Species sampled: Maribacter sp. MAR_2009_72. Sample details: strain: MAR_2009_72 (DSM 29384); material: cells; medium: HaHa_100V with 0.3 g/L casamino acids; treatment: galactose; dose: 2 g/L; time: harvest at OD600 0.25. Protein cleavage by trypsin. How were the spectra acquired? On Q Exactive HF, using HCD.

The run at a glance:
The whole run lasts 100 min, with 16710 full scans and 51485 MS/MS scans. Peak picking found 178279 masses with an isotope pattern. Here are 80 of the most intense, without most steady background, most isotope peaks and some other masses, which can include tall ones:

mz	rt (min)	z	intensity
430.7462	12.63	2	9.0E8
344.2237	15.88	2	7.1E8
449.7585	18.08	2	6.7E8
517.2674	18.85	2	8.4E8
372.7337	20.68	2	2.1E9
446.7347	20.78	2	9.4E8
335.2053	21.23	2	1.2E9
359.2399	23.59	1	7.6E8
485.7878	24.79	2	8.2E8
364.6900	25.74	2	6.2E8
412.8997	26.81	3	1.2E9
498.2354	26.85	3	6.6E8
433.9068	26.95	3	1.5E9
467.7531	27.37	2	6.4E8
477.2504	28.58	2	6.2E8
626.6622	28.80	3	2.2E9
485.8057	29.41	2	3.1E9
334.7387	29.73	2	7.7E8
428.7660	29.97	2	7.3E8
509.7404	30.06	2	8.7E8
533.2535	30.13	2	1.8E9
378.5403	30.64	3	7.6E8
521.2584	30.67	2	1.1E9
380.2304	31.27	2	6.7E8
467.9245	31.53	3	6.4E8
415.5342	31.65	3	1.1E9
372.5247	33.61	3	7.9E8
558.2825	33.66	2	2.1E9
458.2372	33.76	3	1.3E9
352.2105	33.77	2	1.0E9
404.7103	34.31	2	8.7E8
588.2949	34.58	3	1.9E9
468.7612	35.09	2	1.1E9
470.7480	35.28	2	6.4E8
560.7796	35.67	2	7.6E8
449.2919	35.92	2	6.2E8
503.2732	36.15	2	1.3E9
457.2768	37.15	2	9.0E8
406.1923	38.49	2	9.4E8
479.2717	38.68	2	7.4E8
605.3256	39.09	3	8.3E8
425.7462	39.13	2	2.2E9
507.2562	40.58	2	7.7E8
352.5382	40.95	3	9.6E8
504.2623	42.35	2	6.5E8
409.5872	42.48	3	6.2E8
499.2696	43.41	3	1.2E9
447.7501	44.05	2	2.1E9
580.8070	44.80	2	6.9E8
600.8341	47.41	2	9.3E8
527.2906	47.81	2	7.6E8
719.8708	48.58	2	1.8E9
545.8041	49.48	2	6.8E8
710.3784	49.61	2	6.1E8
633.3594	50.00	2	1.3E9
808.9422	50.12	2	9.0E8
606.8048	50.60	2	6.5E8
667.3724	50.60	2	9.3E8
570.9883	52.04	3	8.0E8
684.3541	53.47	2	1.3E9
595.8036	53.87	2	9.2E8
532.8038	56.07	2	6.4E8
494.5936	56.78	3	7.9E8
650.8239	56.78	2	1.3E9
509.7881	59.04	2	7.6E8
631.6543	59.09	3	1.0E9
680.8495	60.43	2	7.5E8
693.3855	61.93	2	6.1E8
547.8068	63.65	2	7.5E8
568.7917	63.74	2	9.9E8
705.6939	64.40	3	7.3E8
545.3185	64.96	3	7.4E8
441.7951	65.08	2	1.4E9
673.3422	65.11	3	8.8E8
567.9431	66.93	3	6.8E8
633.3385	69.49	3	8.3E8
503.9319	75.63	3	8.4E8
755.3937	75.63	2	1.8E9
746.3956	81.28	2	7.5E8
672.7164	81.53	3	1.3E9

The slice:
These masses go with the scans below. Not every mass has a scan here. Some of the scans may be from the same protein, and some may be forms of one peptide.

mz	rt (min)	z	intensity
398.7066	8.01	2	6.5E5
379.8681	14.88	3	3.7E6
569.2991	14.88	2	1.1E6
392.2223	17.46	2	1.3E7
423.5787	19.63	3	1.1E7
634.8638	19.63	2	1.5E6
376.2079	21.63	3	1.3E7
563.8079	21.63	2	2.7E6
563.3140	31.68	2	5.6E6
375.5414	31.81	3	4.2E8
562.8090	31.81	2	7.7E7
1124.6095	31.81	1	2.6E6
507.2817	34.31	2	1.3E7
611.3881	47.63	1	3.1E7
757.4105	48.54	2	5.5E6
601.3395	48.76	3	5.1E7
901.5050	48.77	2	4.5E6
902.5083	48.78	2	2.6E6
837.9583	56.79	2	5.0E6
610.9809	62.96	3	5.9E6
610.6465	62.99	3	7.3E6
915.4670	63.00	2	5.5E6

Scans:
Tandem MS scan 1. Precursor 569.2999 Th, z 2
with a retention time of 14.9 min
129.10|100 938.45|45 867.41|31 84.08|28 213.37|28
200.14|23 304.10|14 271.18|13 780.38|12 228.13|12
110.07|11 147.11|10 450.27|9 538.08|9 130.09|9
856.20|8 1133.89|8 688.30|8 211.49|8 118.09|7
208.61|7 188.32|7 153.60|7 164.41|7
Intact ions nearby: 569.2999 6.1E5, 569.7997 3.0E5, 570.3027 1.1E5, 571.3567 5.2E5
Matched peaks: 147.11 (y1+), 450.27 (y4+), 780.38 (y8+), 867.41 (y9+), 938.45 (y10+), 200.14 (b2+), 271.18 (b3+), 129.10 (y1-H2O+), 130.09 (y1-NH3+), 84.08 (K-NH3 immonium)
Peptide: AKASGASDGFVK
Confidence: high, 90%
From: Dihydrolipoyl dehydrogenase (SAMN05192545_0618, A0ABY0U3X4, Maribacter dokdonensis)

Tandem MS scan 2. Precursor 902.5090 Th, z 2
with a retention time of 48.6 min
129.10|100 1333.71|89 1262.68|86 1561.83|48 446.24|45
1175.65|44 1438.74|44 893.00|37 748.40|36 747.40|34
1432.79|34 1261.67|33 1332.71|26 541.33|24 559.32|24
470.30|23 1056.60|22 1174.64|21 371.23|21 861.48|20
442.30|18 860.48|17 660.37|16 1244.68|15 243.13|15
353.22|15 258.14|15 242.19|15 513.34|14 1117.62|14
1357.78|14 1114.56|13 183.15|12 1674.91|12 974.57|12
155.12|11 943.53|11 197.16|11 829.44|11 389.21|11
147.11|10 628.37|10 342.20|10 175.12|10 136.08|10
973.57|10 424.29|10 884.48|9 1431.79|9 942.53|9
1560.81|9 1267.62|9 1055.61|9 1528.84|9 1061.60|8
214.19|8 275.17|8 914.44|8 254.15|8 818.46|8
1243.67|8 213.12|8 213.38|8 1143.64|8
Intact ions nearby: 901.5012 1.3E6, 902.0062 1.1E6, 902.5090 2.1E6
Matched peaks: 147.11 (y1+), 275.17 (y2+), 389.21 (y3+), 446.24 (y4+), 559.32 (y5+), 660.37 (y6+), 747.40 (y7+), 860.48 (y8+), 973.57 (y9+), 1117.62 (y11+), 1174.64 (y12+), 1261.67 (y13+), 1332.71 (y14+), 1431.79 (y15+), 242.19 (b2+), 371.23 (b3+), 470.30 (b4+), 541.33 (b5+), 628.37 (b6+), 829.44 (b9+), 942.53 (b10+), 1055.61 (b11+), 129.10 (y1-H2O+), 258.14 (y2-NH3+), 353.22 (b3-H2O+), 214.19 (a2+), 442.30 (a4+), 513.34 (a5+), 893.00 (parent-NH3++), 342.20 (internal-IEV), 748.40 (y7+ isotope), 861.48 (y8+ isotope), 943.53 (b10+ isotope), 974.57 (y9+ isotope), 1056.60 (b11+ isotope), 1175.65 (y12+ isotope), 1262.68 (y13+ isotope), 1333.71 (y14+ isotope), 1432.79 (y15+ isotope)
Peptide: KIEVASGGSLLSTLGNQK picked at isotope +2
Confidence: very high, 99%
From: Na(+)-translocating NADH-quinone reductase subunit F (nqrF, A0ABY0U1D3, Maribacter dokdonensis)

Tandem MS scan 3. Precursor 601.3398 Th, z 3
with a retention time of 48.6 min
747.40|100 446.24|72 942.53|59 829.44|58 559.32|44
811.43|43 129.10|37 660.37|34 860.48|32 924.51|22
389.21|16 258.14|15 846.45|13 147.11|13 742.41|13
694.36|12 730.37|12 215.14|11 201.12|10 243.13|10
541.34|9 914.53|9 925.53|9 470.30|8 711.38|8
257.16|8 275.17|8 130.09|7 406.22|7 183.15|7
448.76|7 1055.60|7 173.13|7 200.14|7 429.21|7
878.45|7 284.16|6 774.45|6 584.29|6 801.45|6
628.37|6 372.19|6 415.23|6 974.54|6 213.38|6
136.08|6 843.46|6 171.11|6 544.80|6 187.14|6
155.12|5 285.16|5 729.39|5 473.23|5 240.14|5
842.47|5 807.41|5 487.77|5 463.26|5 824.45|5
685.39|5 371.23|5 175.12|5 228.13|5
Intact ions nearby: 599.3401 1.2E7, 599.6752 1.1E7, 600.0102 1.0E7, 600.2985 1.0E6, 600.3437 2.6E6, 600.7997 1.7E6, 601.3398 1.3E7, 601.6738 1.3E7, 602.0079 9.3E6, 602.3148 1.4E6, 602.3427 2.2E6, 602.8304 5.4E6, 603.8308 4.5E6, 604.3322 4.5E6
Matched peaks: 147.11 (y1+), 275.17 (y2+), 389.21 (y3+), 446.24 (y4+), 559.32 (y5+), 660.37 (y6+), 747.40 (y7+), 860.48 (y8+), 371.23 (b3+), 470.30 (b4+), 541.34 (b5+), 628.37 (b6+), 685.39 (b7+), 742.41 (b8+), 829.44 (b9+), 415.23 (b9++), 942.53 (b10+), 129.10 (y1-H2O+), 130.09 (y1-NH3+), 257.16 (y2-H2O+), 258.14 (y2-NH3+), 372.19 (y3-NH3+), 429.21 (y4-NH3+), 729.39 (y7-H2O+), 730.37 (y7-NH3+), 842.47 (y8-H2O+), 843.46 (y8-NH3+), 811.43 (b9-H2O+), 406.22 (b9-H2O++), 924.51 (b10-H2O+), 801.45 (a9+), 914.53 (a10+), 171.11 (internal-VA), 173.13 (internal-SL-CO), 187.14 (internal-TL-CO), 201.12 (internal-SL), 215.14 (internal-TL), 243.13 (internal-IE), 285.16 (internal-LGN)
Peptide: KIEVASGGSLLSTLGNQK
Confidence: very high, 99%
From: Na(+)-translocating NADH-quinone reductase subunit F (nqrF, A0ABY0U1D3, Maribacter dokdonensis)

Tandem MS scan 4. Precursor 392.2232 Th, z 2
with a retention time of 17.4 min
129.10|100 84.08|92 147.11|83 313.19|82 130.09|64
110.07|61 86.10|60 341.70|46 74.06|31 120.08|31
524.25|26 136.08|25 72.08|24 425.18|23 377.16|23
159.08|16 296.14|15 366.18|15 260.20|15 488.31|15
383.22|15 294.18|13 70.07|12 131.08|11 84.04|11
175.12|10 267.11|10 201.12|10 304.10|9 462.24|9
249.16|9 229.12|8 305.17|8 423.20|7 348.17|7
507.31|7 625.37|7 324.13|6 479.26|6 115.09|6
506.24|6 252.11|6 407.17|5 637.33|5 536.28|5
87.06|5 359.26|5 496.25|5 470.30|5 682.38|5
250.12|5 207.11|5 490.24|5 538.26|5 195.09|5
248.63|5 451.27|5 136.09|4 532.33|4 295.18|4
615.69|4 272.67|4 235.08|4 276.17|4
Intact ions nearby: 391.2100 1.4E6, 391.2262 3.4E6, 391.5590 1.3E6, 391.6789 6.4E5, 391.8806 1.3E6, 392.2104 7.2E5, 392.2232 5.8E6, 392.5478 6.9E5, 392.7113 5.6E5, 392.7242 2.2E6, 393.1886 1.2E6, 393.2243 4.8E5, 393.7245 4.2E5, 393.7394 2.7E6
Matched peaks: 147.11 (y1+), 260.20 (y2+), 359.26 (y3+), 488.31 (y4+), 625.37 (y5+), 313.19 (y5++), 682.38 (y6+), 341.70 (y6++), 159.08 (b2+), 296.14 (b3+), 425.18 (b4+), 524.25 (b5+), 637.33 (b6+), 129.10 (y1-H2O+), 130.09 (y1-NH3+), 470.30 (y4-H2O+), 407.17 (b4-H2O+), 506.24 (b5-H2O+), 74.06 (a1+), 131.08 (a2+), 496.25 (a5+), 383.22 (parent-H2O++), 195.09 (internal-GH), 201.12 (internal-EV-CO), 229.12 (internal-EV), 267.11 (internal-HE), 324.13 (internal-GHE), 348.17 (internal-HEV-H2O), 366.18 (internal-HEV), 423.20 (internal-GHEV), 479.26 (internal-HEVL), 72.08 (V immonium), 84.04 (E-H2O immonium), 84.08 (K-NH3 immonium), 86.10 (L/I immonium), 110.07 (H immonium)
Peptide: TGHEVLK
Confidence: very high, 99%
From: Dihydrolipoyl dehydrogenase (SAMN05192545_0618, A0ABY0U3X4, Maribacter dokdonensis)

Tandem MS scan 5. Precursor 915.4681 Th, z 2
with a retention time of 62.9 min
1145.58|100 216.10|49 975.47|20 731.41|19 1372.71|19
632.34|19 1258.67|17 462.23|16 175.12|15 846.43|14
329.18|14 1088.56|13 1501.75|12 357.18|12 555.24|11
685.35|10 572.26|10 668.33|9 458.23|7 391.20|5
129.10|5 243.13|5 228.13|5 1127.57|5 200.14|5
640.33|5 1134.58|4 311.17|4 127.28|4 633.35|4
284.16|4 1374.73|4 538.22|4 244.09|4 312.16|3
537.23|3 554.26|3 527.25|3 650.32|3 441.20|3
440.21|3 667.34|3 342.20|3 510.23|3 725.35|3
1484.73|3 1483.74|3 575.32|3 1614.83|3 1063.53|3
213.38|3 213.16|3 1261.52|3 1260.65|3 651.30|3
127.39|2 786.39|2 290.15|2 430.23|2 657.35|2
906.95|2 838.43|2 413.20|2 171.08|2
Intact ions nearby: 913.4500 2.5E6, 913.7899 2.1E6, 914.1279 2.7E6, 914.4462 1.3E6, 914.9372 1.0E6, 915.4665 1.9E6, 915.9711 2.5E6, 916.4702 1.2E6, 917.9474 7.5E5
Matched peaks: 175.12 (y1+), 290.15 (y2+), 391.20 (y3+), 462.23 (y4+), 575.32 (y5+), 632.34 (y6+), 731.41 (y7+), 846.43 (y8+), 975.47 (y9+), 1088.56 (y10+), 1145.58 (y11+), 1258.67 (y12+), 1372.71 (y13+), 1501.75 (y14+), 1614.83 (y15+), 216.10 (b2+), 329.18 (b3+), 458.23 (b4+), 572.26 (b5+), 685.35 (b6+), 1127.57 (y11-H2O+), 1483.74 (y14-H2O+), 1484.73 (y14-NH3+), 311.17 (b3-H2O+), 312.16 (b3-NH3+), 440.21 (b4-H2O+), 441.20 (b4-NH3+), 554.26 (b5-H2O+), 555.24 (b5-NH3+), 667.34 (b6-H2O+), 668.33 (b6-NH3+), 725.35 (b7-NH3+), 838.43 (b8-NH3+), 430.23 (a4+), 657.35 (a6+), 906.95 (parent-NH3++), 200.14 (internal-NI-CO), 228.13 (internal-NI), 243.13 (internal-IE), 244.09 (internal-EN), 357.18 (internal-NIE)
Peptide: TNIENIGLEDVGIATDR
Confidence: very high, 99%
From: Dihydrolipoyl dehydrogenase (SAMN05192545_0618, A0ABY0U3X4, Maribacter dokdonensis)

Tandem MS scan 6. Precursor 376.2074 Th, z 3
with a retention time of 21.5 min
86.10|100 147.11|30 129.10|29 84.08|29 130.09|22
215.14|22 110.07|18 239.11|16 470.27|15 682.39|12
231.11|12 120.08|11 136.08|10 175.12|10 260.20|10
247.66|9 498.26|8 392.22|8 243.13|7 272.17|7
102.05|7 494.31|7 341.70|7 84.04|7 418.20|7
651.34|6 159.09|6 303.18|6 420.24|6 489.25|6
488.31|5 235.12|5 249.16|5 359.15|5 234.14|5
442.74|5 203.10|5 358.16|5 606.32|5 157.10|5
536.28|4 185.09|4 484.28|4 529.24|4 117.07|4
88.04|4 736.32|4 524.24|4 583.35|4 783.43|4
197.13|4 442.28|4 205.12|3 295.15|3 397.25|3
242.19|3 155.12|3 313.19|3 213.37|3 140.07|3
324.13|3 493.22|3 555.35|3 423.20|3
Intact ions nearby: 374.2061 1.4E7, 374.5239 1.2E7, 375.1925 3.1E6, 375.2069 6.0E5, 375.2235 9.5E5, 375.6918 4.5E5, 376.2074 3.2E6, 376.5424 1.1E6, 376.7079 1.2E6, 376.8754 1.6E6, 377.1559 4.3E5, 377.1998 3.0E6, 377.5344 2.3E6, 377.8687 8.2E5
Against scan 4, this peptide measures about 343.17 Da heavier. Recurring here: that scan's y1+, y2+, y4+, y5++, y6+ and y6++.
Matched peaks: 147.11 (y1+), 260.20 (y2+), 488.31 (y4+), 313.19 (y5++), 682.39 (y6+), 341.70 (y6++), 783.43 (y7+), 392.22 (y7++), 442.74 (y8++), 243.13 (b2+), 129.10 (y1-H2O+), 130.09 (y1-NH3+), 242.19 (y2-H2O+), 498.26 (y9-H2O++), 215.14 (a2+), 185.09 (internal-TT-H2O), 203.10 (internal-TT), 324.13 (internal-GHE), 423.20 (internal-GHEV), 84.04 (E-H2O immonium), 84.08 (K-NH3 immonium), 86.10 (L/I immonium), 102.05 (E immonium), 110.07 (H immonium)
Peptide: LETTGHEVLK
Confidence: very high, 99%
From: Dihydrolipoyl dehydrogenase (SAMN05192545_0618, A0ABY0U3X4, Maribacter dokdonensis)

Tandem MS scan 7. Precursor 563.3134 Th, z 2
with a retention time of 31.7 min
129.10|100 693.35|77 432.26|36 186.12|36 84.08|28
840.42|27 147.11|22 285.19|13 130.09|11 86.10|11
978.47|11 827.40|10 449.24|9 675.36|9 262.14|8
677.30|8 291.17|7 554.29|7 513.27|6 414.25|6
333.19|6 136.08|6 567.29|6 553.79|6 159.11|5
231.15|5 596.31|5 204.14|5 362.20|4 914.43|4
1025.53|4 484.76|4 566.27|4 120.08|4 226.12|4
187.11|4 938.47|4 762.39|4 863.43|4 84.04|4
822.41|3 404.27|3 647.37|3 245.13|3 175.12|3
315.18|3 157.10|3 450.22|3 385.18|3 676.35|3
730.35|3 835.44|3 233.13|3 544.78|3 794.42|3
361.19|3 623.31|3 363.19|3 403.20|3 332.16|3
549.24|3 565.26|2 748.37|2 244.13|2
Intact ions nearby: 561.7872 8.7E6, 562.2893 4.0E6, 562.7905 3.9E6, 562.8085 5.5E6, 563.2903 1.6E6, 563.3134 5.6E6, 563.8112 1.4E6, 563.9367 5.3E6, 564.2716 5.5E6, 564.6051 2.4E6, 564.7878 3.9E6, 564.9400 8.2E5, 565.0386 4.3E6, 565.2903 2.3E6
Matched peaks: 147.11 (y1+), 204.14 (y2+), 291.17 (y3+), 362.20 (y4+), 449.24 (y5+), 596.31 (y6+), 693.35 (y7+), 840.42 (y8+), 484.76 (y9++), 1025.53 (y10+), 513.27 (y10++), 157.10 (b2+), 285.19 (b3+), 432.26 (b4+), 130.09 (y1-NH3+), 186.12 (y2-H2O+), 187.11 (y2-NH3+), 675.36 (y7-H2O+), 822.41 (y8-H2O+), 414.25 (b4-H2O+), 129.10 (a2+), 404.27 (a4+), 553.79 (parent-H2O++), 554.29 (parent-NH3++), 245.13 (internal-FP), 332.16 (internal-PFS), 333.19 (internal-GKF), 403.20 (internal-PFSA), 84.08 (K-NH3 immonium), 120.08 (F immonium)
Peptide: VGKFPFSASGK picked at isotope +1
Confidence: very high, 99%
From: Dihydrolipoyl dehydrogenase (SAMN05192545_0618, A0ABY0U3X4, Maribacter dokdonensis)

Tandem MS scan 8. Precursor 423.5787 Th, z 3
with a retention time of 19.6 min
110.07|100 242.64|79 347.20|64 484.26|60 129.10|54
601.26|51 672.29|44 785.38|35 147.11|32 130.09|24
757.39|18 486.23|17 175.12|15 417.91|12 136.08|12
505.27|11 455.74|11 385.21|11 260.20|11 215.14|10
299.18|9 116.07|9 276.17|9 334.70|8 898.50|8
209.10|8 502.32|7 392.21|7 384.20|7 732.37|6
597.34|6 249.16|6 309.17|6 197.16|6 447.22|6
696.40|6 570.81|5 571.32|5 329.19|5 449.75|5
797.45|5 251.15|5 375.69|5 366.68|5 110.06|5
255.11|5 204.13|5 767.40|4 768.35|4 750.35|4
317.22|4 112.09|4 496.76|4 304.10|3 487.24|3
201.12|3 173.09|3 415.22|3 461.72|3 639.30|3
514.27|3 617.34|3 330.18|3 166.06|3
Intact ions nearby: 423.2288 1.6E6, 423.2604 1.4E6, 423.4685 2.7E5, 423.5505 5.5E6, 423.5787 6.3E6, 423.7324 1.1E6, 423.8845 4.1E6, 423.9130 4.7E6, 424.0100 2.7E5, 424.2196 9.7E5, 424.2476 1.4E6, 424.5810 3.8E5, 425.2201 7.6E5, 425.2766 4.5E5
Matched peaks: 147.11 (y1+), 260.20 (y2+), 502.32 (y4+), 696.40 (y6+), 797.45 (y7+), 898.50 (y8+), 449.75 (y8++), 514.27 (y9++), 570.81 (y10++), 767.40 (b7+), 384.20 (b7++), 455.74 (b8++), 505.27 (b9++), 129.10 (y1-H2O+), 130.09 (y1-NH3+), 375.69 (b7-NH3++), 447.22 (b8-NH3++), 496.76 (b9-NH3++), 417.91 (parent-NH3+++), 110.07 (H immonium)
Peptide: KLETTGHE[Methyl]VLK
Confidence: high, 90%
From: Dihydrolipoyl dehydrogenase (SAMN05192545_0618, A0ABY0U3X4, Maribacter dokdonensis)

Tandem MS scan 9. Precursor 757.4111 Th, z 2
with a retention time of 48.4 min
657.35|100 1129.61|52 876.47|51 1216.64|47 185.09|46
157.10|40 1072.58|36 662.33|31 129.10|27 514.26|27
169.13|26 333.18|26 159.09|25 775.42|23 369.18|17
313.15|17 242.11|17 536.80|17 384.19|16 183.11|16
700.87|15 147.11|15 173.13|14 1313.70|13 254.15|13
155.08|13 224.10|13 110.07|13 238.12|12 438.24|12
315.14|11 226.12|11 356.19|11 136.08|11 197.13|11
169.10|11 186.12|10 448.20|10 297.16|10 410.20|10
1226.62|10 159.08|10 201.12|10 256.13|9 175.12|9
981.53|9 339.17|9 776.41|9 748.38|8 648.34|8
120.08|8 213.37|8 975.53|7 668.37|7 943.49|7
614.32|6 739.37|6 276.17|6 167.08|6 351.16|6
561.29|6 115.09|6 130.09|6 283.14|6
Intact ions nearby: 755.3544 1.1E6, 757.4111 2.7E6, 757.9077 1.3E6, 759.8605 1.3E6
Matched peaks: 147.11 (y1+), 333.18 (y3+), 448.20 (y4+), 561.29 (y5+), 662.33 (y6+), 775.42 (y7+), 876.47 (y8+), 975.53 (y9+), 1072.58 (y10+), 536.80 (y10++), 1129.61 (y11+), 1216.64 (y12+), 1313.70 (y13+), 657.35 (y13++), 700.87 (y14++), 201.12 (b2+), 129.10 (y1-H2O+), 130.09 (y1-NH3+), 648.34 (y13-H2O++), 183.11 (b2-H2O+), 173.13 (a2+), 155.08 (internal-GP), 157.10 (internal-SP-CO), 167.08 (internal-SP-H2O), 169.13 (internal-PV-CO), 185.09 (internal-SP), 197.13 (internal-PV), 224.10 (internal-PSG-H2O), 242.11 (internal-PSG), 254.15 (internal-GPV), 339.17 (internal-PSGP), 438.24 (internal-PSGPV)
Peptide: LSPSGPVTITIN[Deamidated]GEK
Confidence: very high, 99%
From: Na(+)-translocating NADH-quinone reductase subunit F (nqrF, A0ABY0U1D3, Maribacter dokdonensis)

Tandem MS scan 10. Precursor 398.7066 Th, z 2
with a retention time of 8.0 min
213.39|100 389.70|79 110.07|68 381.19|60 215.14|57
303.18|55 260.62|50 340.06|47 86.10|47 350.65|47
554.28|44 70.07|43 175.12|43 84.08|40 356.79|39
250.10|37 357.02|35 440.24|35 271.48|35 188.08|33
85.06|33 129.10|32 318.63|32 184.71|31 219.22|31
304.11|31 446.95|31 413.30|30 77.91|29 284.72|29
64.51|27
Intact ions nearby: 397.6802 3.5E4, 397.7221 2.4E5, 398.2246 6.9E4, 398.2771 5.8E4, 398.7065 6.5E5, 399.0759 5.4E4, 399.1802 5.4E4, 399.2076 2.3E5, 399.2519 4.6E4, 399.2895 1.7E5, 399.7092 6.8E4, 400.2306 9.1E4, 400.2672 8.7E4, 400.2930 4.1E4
Matched peaks: 175.12 (y1+), 303.18 (y3+), 440.24 (y4+), 554.28 (y5+), 215.14 (a2+), 389.70 (parent-H2O++), 86.10 (L/I immonium), 110.07 (H immonium)
Peptide: ELNHGAR
Confidence: moderate, 80%
From: Na(+)-translocating NADH-quinone reductase subunit F (nqrF, A0ABY0U1D3, Maribacter dokdonensis), if the peptide is right

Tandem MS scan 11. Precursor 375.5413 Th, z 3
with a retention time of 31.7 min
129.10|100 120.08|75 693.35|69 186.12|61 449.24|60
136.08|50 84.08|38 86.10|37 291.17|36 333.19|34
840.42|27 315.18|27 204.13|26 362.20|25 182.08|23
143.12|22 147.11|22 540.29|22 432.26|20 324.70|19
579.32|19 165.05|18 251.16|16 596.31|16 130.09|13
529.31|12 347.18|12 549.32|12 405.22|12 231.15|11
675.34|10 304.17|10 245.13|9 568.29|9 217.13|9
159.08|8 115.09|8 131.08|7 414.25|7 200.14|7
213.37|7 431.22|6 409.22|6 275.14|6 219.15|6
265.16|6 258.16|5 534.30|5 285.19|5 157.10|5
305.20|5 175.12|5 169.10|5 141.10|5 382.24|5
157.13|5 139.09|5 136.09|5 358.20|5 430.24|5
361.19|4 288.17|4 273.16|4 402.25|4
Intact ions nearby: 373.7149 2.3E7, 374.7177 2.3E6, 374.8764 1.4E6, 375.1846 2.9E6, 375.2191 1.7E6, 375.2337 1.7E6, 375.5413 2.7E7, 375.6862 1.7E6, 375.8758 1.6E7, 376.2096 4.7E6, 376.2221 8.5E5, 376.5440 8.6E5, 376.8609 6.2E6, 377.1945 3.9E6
Matched peaks: 147.11 (y1+), 204.13 (y2+), 291.17 (y3+), 362.20 (y4+), 449.24 (y5+), 596.31 (y6+), 693.35 (y7+), 347.18 (y7++), 840.42 (y8+), 157.10 (b2+), 285.19 (b3+), 432.26 (b4+), 529.31 (b5+), 265.16 (b5++), 130.09 (y1-NH3+), 186.12 (y2-H2O+), 273.16 (y3-H2O+), 431.22 (y5-H2O+), 675.34 (y7-H2O+), 139.09 (b2-H2O+), 414.25 (b4-H2O+), 409.22 (b8-NH3++), 129.10 (a2+), 131.08 (internal-SA-CO), 159.08 (internal-SA), 217.13 (internal-FP-CO), 245.13 (internal-FP), 333.19 (internal-GKF), 430.24 (internal-GKFP), 84.08 (K-NH3 immonium), 120.08 (F immonium)
Peptide: VGKFPFSASGK
Confidence: very high, 99%
From: Dihydrolipoyl dehydrogenase (SAMN05192545_0618, A0ABY0U3X4, Maribacter dokdonensis)

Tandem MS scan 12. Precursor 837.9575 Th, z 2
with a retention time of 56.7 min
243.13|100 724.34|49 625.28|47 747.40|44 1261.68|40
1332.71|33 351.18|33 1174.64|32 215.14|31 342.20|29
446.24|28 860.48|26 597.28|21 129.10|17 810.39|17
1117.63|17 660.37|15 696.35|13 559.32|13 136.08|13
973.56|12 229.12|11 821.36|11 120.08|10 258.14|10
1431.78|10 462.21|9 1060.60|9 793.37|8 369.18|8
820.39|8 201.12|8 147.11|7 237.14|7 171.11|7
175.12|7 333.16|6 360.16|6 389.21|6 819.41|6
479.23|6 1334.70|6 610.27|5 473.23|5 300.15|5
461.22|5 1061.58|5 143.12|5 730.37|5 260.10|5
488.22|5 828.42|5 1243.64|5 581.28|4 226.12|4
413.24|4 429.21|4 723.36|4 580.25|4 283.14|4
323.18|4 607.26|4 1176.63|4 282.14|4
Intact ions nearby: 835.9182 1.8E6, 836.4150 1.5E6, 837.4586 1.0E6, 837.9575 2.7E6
Matched peaks: 147.11 (y1+), 389.21 (y3+), 446.24 (y4+), 559.32 (y5+), 660.37 (y6+), 747.40 (y7+), 860.48 (y8+), 973.56 (y9+), 1060.60 (y10+), 1117.63 (y11+), 1174.64 (y12+), 1261.68 (y13+), 1332.71 (y14+), 1431.78 (y15+), 243.13 (b2+), 342.20 (b3+), 413.24 (b4+), 129.10 (y1-H2O+), 258.14 (y2-NH3+), 429.21 (y4-NH3+), 730.37 (y7-NH3+), 215.14 (a2+), 143.12 (internal-VA-CO), 171.11 (internal-VA), 201.12 (internal-SL), 229.12 (internal-EV)
Peptide: IEVASGGSLLSTLGNQK picked at isotope +1
Confidence: very high, 99%
From: Na(+)-translocating NADH-quinone reductase subunit F (nqrF, A0ABY0U1D3, Maribacter dokdonensis)

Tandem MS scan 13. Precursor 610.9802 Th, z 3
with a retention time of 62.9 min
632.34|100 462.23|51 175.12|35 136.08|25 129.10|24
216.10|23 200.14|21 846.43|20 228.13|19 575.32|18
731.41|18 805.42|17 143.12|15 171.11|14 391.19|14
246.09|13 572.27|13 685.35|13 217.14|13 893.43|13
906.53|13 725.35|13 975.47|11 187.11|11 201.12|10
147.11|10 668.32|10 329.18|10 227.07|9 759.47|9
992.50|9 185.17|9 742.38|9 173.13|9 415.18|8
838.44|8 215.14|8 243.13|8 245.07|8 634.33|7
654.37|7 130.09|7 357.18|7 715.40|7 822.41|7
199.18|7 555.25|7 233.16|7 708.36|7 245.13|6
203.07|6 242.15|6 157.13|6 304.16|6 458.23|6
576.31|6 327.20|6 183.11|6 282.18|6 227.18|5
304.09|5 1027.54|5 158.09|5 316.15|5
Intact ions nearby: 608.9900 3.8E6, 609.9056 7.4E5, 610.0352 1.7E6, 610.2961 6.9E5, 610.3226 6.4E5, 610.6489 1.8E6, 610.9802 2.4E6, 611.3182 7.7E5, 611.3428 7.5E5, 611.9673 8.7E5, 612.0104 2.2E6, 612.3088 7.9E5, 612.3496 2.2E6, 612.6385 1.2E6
Matched peaks: 175.12 (y1+), 391.19 (y3+), 462.23 (y4+), 575.32 (y5+), 632.34 (y6+), 731.41 (y7+), 846.43 (y8+), 975.47 (y9+), 216.10 (b2+), 329.18 (b3+), 458.23 (b4+), 572.27 (b5+), 685.35 (b6+), 742.38 (b7+), 158.09 (y1-NH3+), 555.25 (b5-NH3+), 668.32 (b6-NH3+), 725.35 (b7-NH3+), 838.44 (b8-NH3+), 143.12 (internal-IG-CO), 171.11 (internal-IG), 200.14 (internal-NI-CO), 215.14 (internal-IE-CO), 228.13 (internal-NI), 242.15 (internal-GIA), 243.13 (internal-IE), 357.18 (internal-NIE), 415.18 (internal-GLED)
Peptide: TNIENIGLEDVGIATDR picked at isotope +1
Confidence: very high, 99%
From: Dihydrolipoyl dehydrogenase (SAMN05192545_0618, A0ABY0U3X4, Maribacter dokdonensis)

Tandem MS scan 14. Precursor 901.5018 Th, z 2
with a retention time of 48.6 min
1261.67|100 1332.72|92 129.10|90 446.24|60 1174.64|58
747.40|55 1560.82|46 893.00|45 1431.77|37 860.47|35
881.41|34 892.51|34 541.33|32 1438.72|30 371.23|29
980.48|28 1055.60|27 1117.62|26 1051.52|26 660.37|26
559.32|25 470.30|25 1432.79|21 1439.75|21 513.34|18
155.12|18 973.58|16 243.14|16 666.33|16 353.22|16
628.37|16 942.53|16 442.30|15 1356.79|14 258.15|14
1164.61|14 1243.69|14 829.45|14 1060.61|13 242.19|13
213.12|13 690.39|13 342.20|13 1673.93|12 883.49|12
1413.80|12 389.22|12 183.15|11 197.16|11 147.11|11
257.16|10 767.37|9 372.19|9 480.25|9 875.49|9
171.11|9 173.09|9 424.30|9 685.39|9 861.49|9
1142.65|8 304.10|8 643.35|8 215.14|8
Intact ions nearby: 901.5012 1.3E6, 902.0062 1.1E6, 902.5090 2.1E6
Same neutral mass as scan 3, in a different charge state and at about the same time. Shared peaks include that scan's b10+, y1+, y3+, y4+, y5+, y6+, y7+ and y8+.
Matched peaks: 147.11 (y1+), 389.22 (y3+), 446.24 (y4+), 559.32 (y5+), 660.37 (y6+), 747.40 (y7+), 860.47 (y8+), 973.58 (y9+), 1060.61 (y10+), 1117.62 (y11+), 1174.64 (y12+), 1261.67 (y13+), 1332.72 (y14+), 1431.77 (y15+), 1560.82 (y16+), 1673.93 (y17+), 242.19 (b2+), 371.23 (b3+), 470.30 (b4+), 541.33 (b5+), 628.37 (b6+), 685.39 (b7+), 829.45 (b9+), 942.53 (b10+), 1055.60 (b11+), 1142.65 (b12+), 1243.69 (b13+), 1356.79 (b14+), 1413.80 (b15+), 129.10 (y1-H2O+), 257.16 (y2-H2O+), 258.15 (y2-NH3+), 372.19 (y3-NH3+), 643.35 (y6-NH3+), 353.22 (b3-H2O+), 442.30 (a4+), 513.34 (a5+), 892.51 (parent-H2O++), 893.00 (parent-NH3++), 171.11 (internal-VA), 215.14 (internal-TL), 243.14 (internal-IE), 342.20 (internal-IEV)
Peptide: KIEVASGGSLLSTLGNQK
Confidence: very high, 99%
From: Na(+)-translocating NADH-quinone reductase subunit F (nqrF, A0ABY0U1D3, Maribacter dokdonensis)

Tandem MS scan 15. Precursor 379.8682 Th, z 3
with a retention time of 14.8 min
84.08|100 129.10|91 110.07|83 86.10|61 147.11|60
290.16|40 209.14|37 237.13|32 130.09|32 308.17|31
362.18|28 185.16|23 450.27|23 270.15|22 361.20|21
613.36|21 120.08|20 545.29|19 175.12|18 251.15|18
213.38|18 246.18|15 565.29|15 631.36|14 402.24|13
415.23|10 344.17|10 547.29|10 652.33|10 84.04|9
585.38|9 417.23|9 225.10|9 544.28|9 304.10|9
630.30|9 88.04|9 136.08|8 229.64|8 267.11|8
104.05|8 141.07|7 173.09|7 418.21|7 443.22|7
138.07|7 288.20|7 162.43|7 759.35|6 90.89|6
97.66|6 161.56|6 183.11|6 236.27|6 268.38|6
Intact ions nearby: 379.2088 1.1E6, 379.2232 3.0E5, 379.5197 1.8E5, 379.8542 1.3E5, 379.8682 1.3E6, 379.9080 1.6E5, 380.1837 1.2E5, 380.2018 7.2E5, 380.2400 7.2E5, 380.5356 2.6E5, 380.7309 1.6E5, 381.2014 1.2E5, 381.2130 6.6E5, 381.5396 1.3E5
Matched peaks: 147.11 (y1+), 246.18 (y2+), 450.27 (y4+), 565.29 (y5+), 652.33 (y6+), 362.18 (y7++), 415.23 (b5+), 129.10 (y1-H2O+), 130.09 (y1-NH3+), 547.29 (y5-H2O+), 183.11 (b2-NH3+), 84.08 (K-NH3 immonium), 88.04 (D immonium), 120.08 (F immonium)
Peptide: AKASGASDGFVK
Confidence: very high, 98%
From: Dihydrolipoyl dehydrogenase (SAMN05192545_0618, A0ABY0U3X4, Maribacter dokdonensis)

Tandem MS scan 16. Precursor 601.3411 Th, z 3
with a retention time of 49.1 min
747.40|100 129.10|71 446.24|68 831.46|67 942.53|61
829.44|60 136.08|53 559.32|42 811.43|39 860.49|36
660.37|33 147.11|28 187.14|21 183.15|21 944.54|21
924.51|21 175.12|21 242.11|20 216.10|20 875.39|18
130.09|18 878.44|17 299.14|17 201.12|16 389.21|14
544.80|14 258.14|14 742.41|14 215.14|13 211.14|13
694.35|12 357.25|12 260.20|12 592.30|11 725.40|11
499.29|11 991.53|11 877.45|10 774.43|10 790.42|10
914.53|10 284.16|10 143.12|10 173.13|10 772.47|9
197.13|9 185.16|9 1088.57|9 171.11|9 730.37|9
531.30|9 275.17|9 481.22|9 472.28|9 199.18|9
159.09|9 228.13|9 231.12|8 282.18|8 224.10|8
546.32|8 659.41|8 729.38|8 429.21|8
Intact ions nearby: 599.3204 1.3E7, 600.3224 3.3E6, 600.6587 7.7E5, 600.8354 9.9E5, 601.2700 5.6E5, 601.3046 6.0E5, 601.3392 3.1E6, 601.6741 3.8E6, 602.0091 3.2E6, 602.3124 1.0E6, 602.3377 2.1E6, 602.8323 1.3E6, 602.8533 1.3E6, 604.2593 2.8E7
The same precursor as scan 3. Shared peaks include that scan's y1+, y2+, y3+, y4+, y5+, y6+, y7+ and y8+.
Matched peaks: 147.11 (y1+), 275.17 (y2+), 389.21 (y3+), 446.24 (y4+), 559.32 (y5+), 660.37 (y6+), 747.40 (y7+), 860.49 (y8+), 742.41 (b8+), 829.44 (b9+), 942.53 (b10+), 129.10 (y1-H2O+), 130.09 (y1-NH3+), 258.14 (y2-NH3+), 429.21 (y4-NH3+), 729.38 (y7-H2O+), 730.37 (y7-NH3+), 811.43 (b9-H2O+), 924.51 (b10-H2O+), 914.53 (a10+), 143.12 (internal-VA-CO), 171.11 (internal-VA), 173.13 (internal-SL-CO), 187.14 (internal-TL-CO), 197.13 (internal-TL-H2O), 201.12 (internal-SL), 215.14 (internal-TL), 216.10 (internal-ASG)
Peptide: KIEVASGGSLLSTLGNQK
Confidence: very high, 99%
From: Na(+)-translocating NADH-quinone reductase subunit F (nqrF, A0ABY0U1D3, Maribacter dokdonensis)

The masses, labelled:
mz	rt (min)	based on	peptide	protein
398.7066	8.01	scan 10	ELNHGAR (uncertain)	nqrF, if the peptide is right
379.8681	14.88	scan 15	AKASGASDGFVK	Dihydrolipoyl dehydrogenase (A0ABY0U3X4)
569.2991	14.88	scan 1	AKASGASDGFVK	Dihydrolipoyl dehydrogenase (A0ABY0U3X4)
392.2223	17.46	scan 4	TGHEVLK	Dihydrolipoyl dehydrogenase (A0ABY0U3X4)
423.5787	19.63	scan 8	KLETTGHE[Methyl]VLK	Dihydrolipoyl dehydrogenase (A0ABY0U3X4)
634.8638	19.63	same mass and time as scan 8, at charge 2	KLETTGHE[Methyl]VLK	Dihydrolipoyl dehydrogenase (A0ABY0U3X4)
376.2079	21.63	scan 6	LETTGHEVLK	Dihydrolipoyl dehydrogenase (A0ABY0U3X4)
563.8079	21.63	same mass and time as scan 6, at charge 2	LETTGHEVLK	Dihydrolipoyl dehydrogenase (A0ABY0U3X4)
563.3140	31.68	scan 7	VGKFPFSASGK picked at isotope +1	Dihydrolipoyl dehydrogenase (A0ABY0U3X4)
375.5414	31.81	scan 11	VGKFPFSASGK	Dihydrolipoyl dehydrogenase (A0ABY0U3X4)
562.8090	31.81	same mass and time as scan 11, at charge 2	VGKFPFSASGK	Dihydrolipoyl dehydrogenase (A0ABY0U3X4)
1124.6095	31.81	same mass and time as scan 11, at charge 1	VGKFPFSASGK	Dihydrolipoyl dehydrogenase (A0ABY0U3X4)
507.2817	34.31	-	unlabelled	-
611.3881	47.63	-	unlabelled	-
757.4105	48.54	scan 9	LSPSGPVTITIN[Deamidated]GEK	nqrF
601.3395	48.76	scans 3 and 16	KIEVASGGSLLSTLGNQK	nqrF
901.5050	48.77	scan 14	KIEVASGGSLLSTLGNQK	nqrF
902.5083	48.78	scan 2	KIEVASGGSLLSTLGNQK picked at isotope +2	nqrF
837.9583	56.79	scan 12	IEVASGGSLLSTLGNQK picked at isotope +1	nqrF
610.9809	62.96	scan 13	TNIENIGLEDVGIATDR picked at isotope +1	Dihydrolipoyl dehydrogenase (A0ABY0U3X4)
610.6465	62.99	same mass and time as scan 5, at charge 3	TNIENIGLEDVGIATDR	Dihydrolipoyl dehydrogenase (A0ABY0U3X4)
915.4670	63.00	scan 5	TNIENIGLEDVGIATDR	Dihydrolipoyl dehydrogenase (A0ABY0U3X4)

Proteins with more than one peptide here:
- Scans 1, 4, 5, 6, 7, 8, 11, 13 and 15: 6 peptides of Dihydrolipoyl dehydrogenase (SAMN05192545_0618, A0ABY0U3X4, Maribacter dokdonensis). These scans cover residues 272-288, 373-395 and 427-437 of its 463 residues.
- Scans 2, 3, 9, 12, 14 and 16: 3 peptides of Na(+)-translocating NADH-quinone reductase subunit F (nqrF, A0ABY0U1D3, Maribacter dokdonensis). These scans cover residues 36-68 of its 435 residues. Scan 10 may belong here too.